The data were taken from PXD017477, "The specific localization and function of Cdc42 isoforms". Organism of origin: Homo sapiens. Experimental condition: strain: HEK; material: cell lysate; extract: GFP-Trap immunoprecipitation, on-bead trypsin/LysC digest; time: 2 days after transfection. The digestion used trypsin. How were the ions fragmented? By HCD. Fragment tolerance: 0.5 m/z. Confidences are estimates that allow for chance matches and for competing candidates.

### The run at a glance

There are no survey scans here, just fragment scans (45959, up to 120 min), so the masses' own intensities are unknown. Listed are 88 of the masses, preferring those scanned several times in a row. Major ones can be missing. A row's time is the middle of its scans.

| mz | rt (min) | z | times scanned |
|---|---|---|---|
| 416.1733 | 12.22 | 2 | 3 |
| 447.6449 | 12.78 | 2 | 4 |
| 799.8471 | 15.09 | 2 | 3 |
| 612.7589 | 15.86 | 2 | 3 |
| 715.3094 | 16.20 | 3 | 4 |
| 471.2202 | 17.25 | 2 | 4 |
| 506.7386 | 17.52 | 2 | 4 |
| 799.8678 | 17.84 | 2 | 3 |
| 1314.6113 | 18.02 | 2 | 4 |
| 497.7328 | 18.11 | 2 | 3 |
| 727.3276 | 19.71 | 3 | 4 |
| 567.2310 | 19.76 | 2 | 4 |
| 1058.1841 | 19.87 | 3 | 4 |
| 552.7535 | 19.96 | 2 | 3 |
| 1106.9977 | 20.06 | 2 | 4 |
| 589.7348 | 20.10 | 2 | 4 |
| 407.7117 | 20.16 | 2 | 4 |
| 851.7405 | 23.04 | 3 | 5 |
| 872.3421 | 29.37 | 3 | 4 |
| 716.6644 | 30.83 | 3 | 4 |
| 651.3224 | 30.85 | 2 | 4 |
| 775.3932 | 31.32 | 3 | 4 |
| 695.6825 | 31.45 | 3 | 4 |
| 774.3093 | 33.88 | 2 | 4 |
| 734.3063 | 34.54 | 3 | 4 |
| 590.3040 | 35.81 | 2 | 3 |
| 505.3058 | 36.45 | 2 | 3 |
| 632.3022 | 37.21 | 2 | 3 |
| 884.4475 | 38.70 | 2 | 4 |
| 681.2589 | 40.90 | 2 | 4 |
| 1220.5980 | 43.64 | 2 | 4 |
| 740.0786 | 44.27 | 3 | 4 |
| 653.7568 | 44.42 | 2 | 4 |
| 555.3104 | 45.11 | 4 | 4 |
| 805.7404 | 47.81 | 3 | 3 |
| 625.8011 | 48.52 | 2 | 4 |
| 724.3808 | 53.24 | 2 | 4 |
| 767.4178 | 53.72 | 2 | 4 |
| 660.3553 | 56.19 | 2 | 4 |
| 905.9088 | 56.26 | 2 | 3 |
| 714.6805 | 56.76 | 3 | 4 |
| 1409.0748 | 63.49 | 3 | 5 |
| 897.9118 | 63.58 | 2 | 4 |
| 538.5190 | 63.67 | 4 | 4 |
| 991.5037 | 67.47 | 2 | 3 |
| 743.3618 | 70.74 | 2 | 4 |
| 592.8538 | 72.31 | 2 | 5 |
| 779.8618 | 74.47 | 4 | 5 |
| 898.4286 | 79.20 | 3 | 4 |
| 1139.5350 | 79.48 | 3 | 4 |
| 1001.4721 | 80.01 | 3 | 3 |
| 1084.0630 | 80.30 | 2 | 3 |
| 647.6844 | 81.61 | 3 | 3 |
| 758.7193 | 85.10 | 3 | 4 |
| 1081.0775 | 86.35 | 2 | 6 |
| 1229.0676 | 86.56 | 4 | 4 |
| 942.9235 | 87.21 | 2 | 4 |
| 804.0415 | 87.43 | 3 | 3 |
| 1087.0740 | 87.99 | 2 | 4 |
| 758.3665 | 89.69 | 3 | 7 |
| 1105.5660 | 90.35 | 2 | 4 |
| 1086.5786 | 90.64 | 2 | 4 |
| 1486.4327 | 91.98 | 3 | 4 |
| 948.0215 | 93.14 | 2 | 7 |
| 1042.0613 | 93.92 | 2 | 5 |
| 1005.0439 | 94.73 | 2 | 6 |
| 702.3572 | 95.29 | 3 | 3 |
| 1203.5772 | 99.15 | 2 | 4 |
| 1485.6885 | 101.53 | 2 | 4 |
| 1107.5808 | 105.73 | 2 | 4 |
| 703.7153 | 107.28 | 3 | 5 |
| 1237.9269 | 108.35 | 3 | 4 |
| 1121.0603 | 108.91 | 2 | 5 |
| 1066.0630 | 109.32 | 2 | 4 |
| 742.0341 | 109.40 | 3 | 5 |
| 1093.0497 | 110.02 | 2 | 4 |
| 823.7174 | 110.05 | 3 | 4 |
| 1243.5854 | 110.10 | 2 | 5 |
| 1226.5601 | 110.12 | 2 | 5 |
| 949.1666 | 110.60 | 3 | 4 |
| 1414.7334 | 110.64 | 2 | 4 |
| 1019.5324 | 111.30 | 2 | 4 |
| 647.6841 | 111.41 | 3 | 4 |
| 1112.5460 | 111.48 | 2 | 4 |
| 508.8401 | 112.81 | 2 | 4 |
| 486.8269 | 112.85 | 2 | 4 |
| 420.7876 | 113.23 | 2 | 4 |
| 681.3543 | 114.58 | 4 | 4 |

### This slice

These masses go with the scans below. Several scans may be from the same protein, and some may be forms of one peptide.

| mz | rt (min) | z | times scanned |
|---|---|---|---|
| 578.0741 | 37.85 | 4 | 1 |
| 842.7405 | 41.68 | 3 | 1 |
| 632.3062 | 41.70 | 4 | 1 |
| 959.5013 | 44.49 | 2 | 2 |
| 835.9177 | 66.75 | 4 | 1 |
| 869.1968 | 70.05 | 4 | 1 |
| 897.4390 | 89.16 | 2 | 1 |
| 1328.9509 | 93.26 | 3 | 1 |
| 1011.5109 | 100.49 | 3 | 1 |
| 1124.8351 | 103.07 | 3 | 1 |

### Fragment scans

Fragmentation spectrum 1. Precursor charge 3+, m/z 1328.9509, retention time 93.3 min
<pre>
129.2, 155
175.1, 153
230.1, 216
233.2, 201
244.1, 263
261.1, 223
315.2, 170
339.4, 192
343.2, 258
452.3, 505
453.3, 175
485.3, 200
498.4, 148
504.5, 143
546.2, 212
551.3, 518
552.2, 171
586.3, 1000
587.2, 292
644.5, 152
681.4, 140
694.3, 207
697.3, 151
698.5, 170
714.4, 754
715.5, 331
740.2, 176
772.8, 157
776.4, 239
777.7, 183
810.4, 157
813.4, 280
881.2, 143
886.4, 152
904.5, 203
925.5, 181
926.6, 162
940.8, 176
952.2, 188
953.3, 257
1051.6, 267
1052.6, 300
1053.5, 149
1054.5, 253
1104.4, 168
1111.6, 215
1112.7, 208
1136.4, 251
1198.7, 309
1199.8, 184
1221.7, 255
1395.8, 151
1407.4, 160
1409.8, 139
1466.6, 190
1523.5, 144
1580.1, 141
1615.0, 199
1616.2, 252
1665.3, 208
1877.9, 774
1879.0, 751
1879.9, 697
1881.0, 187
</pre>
Best candidate: NDINEAVALLTN[+0.9840]ERPGLDYGGYEPMDSGGGPSPGPGGGPR
Confidence in the match: 60%
Other possibilities: NDINEAVALLTNERPGLDYGGYEPMDSGGGPSPGPGGGPR with an M+1 precursor, 5%; another sequence or form, 35%
A deamidated peptide is hard to tell from a heavier isotope of the unmodified one.
Protein: Ubiquitin carboxyl-terminal hydrolase 24 (USP24, Q9UPU5), if the peptide is right
Fragment ions (best match):
  175.1 y1
  230.1 b2
  315.2 a3
  343.2 b3
  586.3 b5
  587.2 b5 M+1
  694.3 y8
  810.4 b8-NH3
  886.4 y19 2+
  1136.4 y14
  1466.6 y30 2+
  1523.5 y31 2+
  1580.1 y32 2+
  1877.9 y38 2+

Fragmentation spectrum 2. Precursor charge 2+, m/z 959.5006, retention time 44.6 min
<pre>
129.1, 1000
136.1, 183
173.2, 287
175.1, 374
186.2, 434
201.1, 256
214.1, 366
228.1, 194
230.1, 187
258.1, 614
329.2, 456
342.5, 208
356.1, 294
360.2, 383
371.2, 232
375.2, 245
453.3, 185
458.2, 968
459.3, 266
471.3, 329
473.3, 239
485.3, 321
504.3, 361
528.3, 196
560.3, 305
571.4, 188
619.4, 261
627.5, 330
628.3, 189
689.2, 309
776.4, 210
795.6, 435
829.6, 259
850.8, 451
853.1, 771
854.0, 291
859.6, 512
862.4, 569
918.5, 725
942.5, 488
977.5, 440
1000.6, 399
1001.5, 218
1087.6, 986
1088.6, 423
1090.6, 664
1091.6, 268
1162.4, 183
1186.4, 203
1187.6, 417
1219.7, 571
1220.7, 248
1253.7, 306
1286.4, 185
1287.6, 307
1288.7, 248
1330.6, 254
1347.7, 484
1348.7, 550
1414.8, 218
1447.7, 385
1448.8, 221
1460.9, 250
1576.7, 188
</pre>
Best candidate: NVKEGCTVSPETISLNVK
Confidence in the match: 90%
Protein: Dynamin-like GTPase OPA1, mitochondrial (OPA1, O60313)
Fragment ions:
  129.1 y1-H2O
  186.2 a2
  214.1 b2
  228.1 y2-H2O
  360.2 y3
  453.3 b4-H2O
  471.3 b4
  473.3 y4
  528.3 b5
  560.3 y5
  853.1 y16 2+
  918.5 b9
  1000.6 y9
  1001.5 y9 M+1
  1087.6 y10
  1088.6 y10 M+1
  1287.6 y12
  1288.7 y12 M+1
  1447.7 y14
  1448.8 y14 M+1
  1576.7 y15

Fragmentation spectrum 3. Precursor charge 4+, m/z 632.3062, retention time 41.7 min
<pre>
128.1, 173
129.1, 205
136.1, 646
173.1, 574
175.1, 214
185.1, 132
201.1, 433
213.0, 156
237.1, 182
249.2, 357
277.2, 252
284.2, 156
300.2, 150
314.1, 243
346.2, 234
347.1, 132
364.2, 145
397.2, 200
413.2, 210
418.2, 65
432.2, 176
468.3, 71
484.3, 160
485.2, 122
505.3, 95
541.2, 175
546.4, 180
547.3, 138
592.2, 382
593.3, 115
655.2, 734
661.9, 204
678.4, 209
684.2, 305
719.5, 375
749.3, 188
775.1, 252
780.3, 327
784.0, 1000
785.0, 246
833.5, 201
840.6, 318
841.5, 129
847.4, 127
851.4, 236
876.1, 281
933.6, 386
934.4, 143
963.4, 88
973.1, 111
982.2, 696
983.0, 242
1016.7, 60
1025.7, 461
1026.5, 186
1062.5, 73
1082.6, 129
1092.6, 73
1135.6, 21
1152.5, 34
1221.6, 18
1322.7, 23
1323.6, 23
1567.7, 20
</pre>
Best candidate: VTYLSPDAIEDTESQKAMDKER
Confidence in the match: 99%
Protein: Secretion-regulating guanine nucleotide exchange factor (SERGEF, Q9UGK8)
Fragment ions:
  136.1 imm Y
  173.1 a2
  175.1 y1
  201.1 b2
  346.2 b3-H2O
  364.2 b3
  432.2 y3
  655.2 y17 3+
  661.9 y11 2+
  678.4 y5
  684.2 y18 3+
  719.5 y12 2+
  749.3 y6
  784.0 y13 2+
  840.6 y14 2+
  847.4 b8
  876.1 y15 2+
  933.6 y16 2+
  973.1 y17-H2O 2+
  982.2 y17 2+
  1016.7 y18-H2O 2+
  1025.7 y18 2+
  1092.6 y9
  1221.6 y10
  1322.7 y11
  1323.6 y11 M+1

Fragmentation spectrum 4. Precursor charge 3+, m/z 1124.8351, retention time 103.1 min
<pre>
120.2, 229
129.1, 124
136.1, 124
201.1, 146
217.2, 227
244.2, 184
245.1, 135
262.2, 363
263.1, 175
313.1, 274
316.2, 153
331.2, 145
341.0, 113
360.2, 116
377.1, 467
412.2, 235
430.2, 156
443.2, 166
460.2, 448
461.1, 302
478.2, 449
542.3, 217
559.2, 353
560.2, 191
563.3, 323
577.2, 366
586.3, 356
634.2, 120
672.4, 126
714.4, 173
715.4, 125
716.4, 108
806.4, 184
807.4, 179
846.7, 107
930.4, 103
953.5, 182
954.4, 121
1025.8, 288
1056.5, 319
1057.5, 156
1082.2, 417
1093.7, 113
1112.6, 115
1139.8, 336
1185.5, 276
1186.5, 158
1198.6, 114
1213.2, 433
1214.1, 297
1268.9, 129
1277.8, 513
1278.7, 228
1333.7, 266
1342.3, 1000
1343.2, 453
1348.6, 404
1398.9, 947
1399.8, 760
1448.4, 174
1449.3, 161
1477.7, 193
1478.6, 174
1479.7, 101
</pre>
Best candidate: FNDTVIEEFDLNDETLEYECFGGEYRPK
Confidence in the match: 90%
Protein: Ubiquitin carboxyl-terminal hydrolase 24 (USP24, Q9UPU5)
Fragment ions:
  129.1 y1-H2O
  136.1 imm Y
  244.2 y2
  262.2 b2
  377.1 b3
  460.2 b4-H2O
  478.2 b4
  559.2 b5-H2O
  563.3 y4
  577.2 b5
  672.4 b6-H2O
  806.4 y7
  846.7 y14 2+
  930.4 b8-H2O
  953.5 y8
  954.4 y8 M+1
  1025.8 y17 2+
  1056.5 y9
  1057.5 y9 M+1
  1082.2 y18 2+
  1139.8 y19 2+
  1185.5 y10
  1186.5 y10 M+1
  1213.2 y20 2+
  1277.8 y21 2+
  1342.3 y22 2+
  1348.6 y11
  1398.9 y23 2+
  1448.4 y24 2+
  1477.7 y12
  1478.6 y12 M+1

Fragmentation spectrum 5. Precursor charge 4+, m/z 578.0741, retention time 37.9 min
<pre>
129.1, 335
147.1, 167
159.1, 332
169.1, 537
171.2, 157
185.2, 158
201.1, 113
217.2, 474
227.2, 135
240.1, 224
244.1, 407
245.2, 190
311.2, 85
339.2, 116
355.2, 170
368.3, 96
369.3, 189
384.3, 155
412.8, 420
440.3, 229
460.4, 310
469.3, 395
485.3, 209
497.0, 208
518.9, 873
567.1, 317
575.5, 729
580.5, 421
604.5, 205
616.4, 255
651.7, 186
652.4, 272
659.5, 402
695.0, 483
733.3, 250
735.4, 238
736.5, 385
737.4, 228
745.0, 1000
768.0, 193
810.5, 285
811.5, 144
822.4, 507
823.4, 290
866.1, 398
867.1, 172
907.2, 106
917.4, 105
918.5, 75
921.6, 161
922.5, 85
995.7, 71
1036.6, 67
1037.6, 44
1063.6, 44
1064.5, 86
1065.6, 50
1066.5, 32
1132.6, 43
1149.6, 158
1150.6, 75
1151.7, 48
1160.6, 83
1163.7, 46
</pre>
Best candidate: QRDISHSIVLPAAVSSAHPVPK
Confidence in the match: 99%
Protein: Methionine aminopeptidase 1D, mitochondrial (METAP1D, Q6UB28)
Fragment ions:
  129.1 y1-H2O
  147.1 y1
  227.2 y2-NH3
  244.1 y2
  355.2 y11 3+
  368.3 y7 2+
  369.3 b6 2+
  412.8 b7 2+
  440.3 y4
  469.3 b8 2+
  485.3 a4
  497.0 y10 2+ or b14 3+
  518.9 b9 2+
  575.5 b10 2+
  659.5 b12 2+
  695.0 b13 2+
  735.4 y7
  822.4 y8
  823.4 y8 M+1
  921.6 y9
  922.5 y9 M+1
  1036.6 b9
  1037.6 b9 M+1
  1063.6 y11
  1132.6 b10-NH3
  1149.6 b10
  1150.6 b10 M+1
  1160.6 y12

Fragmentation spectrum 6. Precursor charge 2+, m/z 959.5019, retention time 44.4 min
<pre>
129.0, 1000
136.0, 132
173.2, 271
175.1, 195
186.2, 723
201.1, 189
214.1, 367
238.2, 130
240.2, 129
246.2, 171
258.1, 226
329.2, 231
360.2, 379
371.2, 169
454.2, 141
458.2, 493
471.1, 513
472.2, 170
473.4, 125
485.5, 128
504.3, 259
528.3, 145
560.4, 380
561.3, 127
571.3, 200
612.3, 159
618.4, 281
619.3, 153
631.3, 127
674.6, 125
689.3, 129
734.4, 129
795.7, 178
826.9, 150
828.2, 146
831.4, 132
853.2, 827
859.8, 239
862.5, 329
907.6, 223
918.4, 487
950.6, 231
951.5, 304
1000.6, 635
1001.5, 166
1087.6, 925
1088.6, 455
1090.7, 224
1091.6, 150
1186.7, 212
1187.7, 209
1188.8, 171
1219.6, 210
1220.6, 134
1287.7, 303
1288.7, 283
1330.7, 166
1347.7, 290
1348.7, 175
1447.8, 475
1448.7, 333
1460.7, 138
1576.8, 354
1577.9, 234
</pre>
The same precursor as scan 2 and at about the same time. Recurring here: that scan's y4, y5, y9, y10, y12, y14, y15 and y16 2+.
Best candidate: NVKEGCTVSPETISLNVK
Confidence in the match: 90%
Protein: Dynamin-like GTPase OPA1, mitochondrial (OPA1, O60313)
Fragment ions:
  129.0 y1-H2O
  186.2 a2
  214.1 b2
  246.2 y2
  360.2 y3
  454.2 b4-NH3
  471.1 b4
  472.2 b4 M+1
  473.4 y4
  528.3 b5
  560.4 y5
  561.3 y5 M+1
  631.3 b6
  831.4 b8
  853.2 y16 2+
  918.4 b9
  950.6 parent-H2O 2+
  1000.6 y9
  1001.5 y9 M+1
  1087.6 y10
  1088.6 y10 M+1
  1186.7 y11
  1287.7 y12
  1288.7 y12 M+1
  1330.7 a13
  1447.8 y14
  1448.7 y14 M+1
  1576.8 y15
  1577.9 y15 M+1

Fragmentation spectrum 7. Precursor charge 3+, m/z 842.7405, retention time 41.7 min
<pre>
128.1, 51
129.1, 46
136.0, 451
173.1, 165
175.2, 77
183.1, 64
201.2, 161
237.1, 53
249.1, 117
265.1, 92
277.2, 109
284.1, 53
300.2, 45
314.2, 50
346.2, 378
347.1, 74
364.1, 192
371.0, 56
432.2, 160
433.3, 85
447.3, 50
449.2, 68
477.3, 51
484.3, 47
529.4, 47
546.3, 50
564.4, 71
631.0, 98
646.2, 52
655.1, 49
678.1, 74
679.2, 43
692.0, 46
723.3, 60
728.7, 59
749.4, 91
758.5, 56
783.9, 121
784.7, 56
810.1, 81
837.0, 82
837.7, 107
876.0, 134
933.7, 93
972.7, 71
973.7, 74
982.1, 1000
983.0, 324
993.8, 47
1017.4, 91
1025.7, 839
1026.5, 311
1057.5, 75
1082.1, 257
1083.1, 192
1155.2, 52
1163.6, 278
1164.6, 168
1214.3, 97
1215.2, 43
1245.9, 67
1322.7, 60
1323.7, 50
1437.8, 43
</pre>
The same neutral mass as scan 3, in a different charge state and at about the same time. Shared peaks include that scan's y6, y11, y13 2+, y15 2+, y16 2+, y17 2+, y17 3+ and y18 2+.
Best candidate: VTYLSPDAIEDTESQKAMDKER
Confidence in the match: 99%
Protein: Secretion-regulating guanine nucleotide exchange factor (SERGEF, Q9UGK8)
Fragment ions:
  136.0 imm Y
  173.1 a2
  175.2 y1
  183.1 b2-H2O
  201.2 b2
  346.2 b3-H2O
  364.1 b3
  432.2 y3
  477.3 b4
  529.4 y4-H2O
  546.3 b5-H2O
  564.4 b5
  655.1 y17 3+
  749.4 y6
  783.9 y13 2+
  810.1 y21 3+
  837.0 parent-H2O 3+
  876.0 y15 2+
  933.7 y16 2+
  982.1 y17 2+
  1025.7 y18 2+
  1082.1 y19 2+
  1163.6 y20 2+
  1214.3 y21 2+
  1322.7 y11
  1323.7 y11 M+1
  1437.8 y12

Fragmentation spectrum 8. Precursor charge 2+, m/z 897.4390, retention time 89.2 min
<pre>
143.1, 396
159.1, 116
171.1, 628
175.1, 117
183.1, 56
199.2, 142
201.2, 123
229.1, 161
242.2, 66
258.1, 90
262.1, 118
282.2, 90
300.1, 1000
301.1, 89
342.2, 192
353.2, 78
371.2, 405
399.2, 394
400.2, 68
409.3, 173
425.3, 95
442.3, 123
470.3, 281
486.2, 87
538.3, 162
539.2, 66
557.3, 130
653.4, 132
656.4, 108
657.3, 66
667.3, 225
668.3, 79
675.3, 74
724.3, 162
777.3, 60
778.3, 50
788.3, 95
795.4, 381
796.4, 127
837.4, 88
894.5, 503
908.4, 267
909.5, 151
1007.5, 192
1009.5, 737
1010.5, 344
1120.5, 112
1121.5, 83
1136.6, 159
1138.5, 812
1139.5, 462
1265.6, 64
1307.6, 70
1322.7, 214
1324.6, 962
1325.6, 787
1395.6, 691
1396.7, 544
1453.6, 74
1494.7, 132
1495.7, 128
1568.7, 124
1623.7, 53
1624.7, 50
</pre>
Best candidate: AVEVAWETLQEEFSR
Confidence in the match: 99%
Protein: Dynamin-like GTPase OPA1, mitochondrial (OPA1, O60313)
Fragment ions:
  143.1 a2
  159.1 imm W
  171.1 b2
  175.1 y1
  262.1 y2
  282.2 b3-H2O
  300.1 b3
  371.2 a4
  399.2 b4
  400.2 b4 M+1
  409.3 y3
  442.3 a5
  470.3 b5
  538.3 y4
  539.2 y4 M+1
  656.4 b6
  667.3 y5
  668.3 y5 M+1
  777.3 y6-H2O
  795.4 y6
  796.4 y6 M+1
  908.4 y7
  909.5 y7 M+1
  1009.5 y8
  1010.5 y8 M+1
  1120.5 y9-H2O
  1138.5 y9
  1139.5 y9 M+1
  1307.6 y10-NH3
  1324.6 y10
  1325.6 y10 M+1
  1395.6 y11
  1396.7 y11 M+1
  1494.7 y12
  1495.7 y12 M+1
  1623.7 y13
  1624.7 y13 M+1

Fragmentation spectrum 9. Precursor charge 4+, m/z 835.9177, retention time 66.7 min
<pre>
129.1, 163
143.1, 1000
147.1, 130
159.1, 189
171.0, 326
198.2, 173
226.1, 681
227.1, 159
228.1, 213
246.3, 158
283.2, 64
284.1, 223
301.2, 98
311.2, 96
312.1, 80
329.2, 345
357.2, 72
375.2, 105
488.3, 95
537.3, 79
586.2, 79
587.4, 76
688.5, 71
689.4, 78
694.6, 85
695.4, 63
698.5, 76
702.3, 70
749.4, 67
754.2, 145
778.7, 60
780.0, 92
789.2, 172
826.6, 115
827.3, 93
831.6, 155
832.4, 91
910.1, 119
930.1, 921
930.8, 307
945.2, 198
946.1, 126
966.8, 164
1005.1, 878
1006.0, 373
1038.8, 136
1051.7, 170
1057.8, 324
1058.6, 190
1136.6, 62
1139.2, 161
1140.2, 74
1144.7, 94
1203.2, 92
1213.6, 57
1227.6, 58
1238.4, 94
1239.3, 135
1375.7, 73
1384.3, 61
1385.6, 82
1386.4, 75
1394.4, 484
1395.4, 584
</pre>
Best candidate: GIGTPQPDVAKDSWAAELENSSKENEVIEVK
Confidence in the match: 90%
Protein: Zinc fingers and homeoboxes protein 2 (ZHX2, Q9Y6X8)
Fragment ions:
  129.1 y1-H2O
  143.1 a2
  147.1 y1
  159.1 imm W
  171.0 b2
  228.1 b3
  246.3 y2
  301.2 a4
  311.2 b4-H2O
  329.2 b4
  357.2 y3-H2O
  375.2 y3
  488.3 y4
  537.3 b6-NH3
  688.5 y12 2+
  698.5 y6-H2O
  749.4 b8-NH3
  831.6 parent-H2O 4+
  930.1 y25 3+
  945.2 y17 2+
  1005.1 y27 3+
  1057.8 y29 3+
  1139.2 y20 2+
  1203.2 y21 2+
  1375.7 y12
  1394.4 y25 2+

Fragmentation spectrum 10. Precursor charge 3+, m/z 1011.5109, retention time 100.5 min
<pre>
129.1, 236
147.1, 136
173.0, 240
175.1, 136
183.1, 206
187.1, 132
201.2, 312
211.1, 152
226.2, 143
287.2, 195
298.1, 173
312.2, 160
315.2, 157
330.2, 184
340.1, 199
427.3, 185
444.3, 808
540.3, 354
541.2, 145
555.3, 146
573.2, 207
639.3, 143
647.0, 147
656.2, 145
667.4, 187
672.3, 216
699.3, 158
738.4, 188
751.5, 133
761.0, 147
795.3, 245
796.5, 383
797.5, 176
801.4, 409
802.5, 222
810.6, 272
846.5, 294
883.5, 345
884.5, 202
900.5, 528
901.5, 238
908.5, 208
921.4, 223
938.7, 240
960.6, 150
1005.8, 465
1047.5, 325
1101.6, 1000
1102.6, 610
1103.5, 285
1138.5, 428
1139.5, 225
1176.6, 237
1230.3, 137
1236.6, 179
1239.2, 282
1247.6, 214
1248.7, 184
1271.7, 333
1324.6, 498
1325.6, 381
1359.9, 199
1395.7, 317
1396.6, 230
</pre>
Relative to scan 8, the neutral mass is about 1238.65 Da heavier. Shared peaks include scan 8's y1, y5, y6, y7, y9, y10 and y11.
Best candidate: QWTDKQLPNKAVEVAWETLQEEFSR
Confidence in the match: 99%
Protein: Dynamin-like GTPase OPA1, mitochondrial (OPA1, O60313)
Fragment ions:
  175.1 y1
  287.2 a2
  298.1 b2-NH3
  315.2 b2
  330.2 b5 2+
  667.4 y5
  761.0 b13-H2O 2+
  795.3 y6
  810.6 b14-H2O 2+
  900.5 b7
  901.5 b7 M+1
  908.5 y7
  1005.8 parent-H2O 3+
  1138.5 y9
  1139.5 y9 M+1
  1239.2 b21-H2O 2+
  1324.6 y10
  1325.6 y10 M+1
  1359.9 y23 2+
  1395.7 y11
  1396.6 y11 M+1

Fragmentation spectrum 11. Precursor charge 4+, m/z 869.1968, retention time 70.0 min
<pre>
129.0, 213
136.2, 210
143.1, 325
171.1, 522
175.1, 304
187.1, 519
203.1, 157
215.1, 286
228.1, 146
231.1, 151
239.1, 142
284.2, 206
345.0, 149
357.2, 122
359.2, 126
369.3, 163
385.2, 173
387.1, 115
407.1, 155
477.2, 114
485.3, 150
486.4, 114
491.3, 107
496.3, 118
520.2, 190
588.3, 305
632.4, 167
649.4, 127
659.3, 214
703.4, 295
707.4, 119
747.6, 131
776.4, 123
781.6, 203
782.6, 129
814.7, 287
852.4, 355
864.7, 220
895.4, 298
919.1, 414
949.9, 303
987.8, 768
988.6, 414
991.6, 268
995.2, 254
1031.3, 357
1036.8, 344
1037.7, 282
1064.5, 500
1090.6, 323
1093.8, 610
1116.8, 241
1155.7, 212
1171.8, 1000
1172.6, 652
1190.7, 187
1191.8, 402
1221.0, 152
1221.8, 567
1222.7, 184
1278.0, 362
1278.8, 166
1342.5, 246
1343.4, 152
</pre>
Best candidate: VALTENYELVGVIVHSGQAHAGHYYSFIKDR
Confidence in the match: 99%
Protein: Ubiquitin carboxyl-terminal hydrolase 24 (USP24, Q9UPU5)
Fragment ions:
  136.2 imm Y
  143.1 a2
  171.1 b2
  175.1 y1
  284.2 b3
  357.2 a4
  385.2 b4
  496.3 b5-H2O
  747.6 y12 2+ or y6-H2O
  781.6 y21 3+
  814.7 y22 3+
  852.4 y23 3+
  864.7 parent-H2O 4+
  895.4 y24 3+
  919.1 y16 2+
  949.9 y25 3+
  987.8 y17 2+ or y26 3+
  1036.8 y18 2+
  1064.5 y28 3+
  1093.8 y19 2+
  1171.8 y21 2+
  1221.0 y22 2+
  1278.0 y23 2+
  1342.5 y24 2+

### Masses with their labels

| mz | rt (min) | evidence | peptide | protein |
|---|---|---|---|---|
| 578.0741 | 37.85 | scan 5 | QRDISHSIVLPAAVSSAHPVPK | METAP1D |
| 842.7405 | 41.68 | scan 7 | VTYLSPDAIEDTESQKAMDKER | SERGEF |
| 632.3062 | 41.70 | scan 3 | VTYLSPDAIEDTESQKAMDKER | SERGEF |
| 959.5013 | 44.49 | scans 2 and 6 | NVKEGCTVSPETISLNVK | OPA1 |
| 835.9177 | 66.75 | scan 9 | GIGTPQPDVAKDSWAAELENSSKENEVIEVK | ZHX2 |
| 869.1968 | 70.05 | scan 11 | VALTENYELVGVIVHSGQAHAGHYYSFIKDR | USP24 |
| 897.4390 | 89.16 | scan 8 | AVEVAWETLQEEFSR | OPA1 |
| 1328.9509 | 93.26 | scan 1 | NDINEAVALLTN[+0.9840]ERPGLDYGGYEPMDSGGGPSPGPGGGPR (uncertain) | USP24, if the peptide is right |
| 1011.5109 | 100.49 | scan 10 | QWTDKQLPNKAVEVAWETLQEEFSR | OPA1 |
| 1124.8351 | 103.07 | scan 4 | FNDTVIEEFDLNDETLEYECFGGEYRPK | USP24 |

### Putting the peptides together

- Scans 2, 6, 8 and 10: 3 peptides of Dynamin-like GTPase OPA1, mitochondrial (OPA1, O60313). These scans cover residues 370-387 and 659-683 of its 960 residues.
- Scans 4 and 11: 2 peptides of Ubiquitin carboxyl-terminal hydrolase 24 (USP24, Q9UPU5). These scans cover residues 1948-1978 and 1989-2016 of its 2620 residues. Scan 1 may belong here too.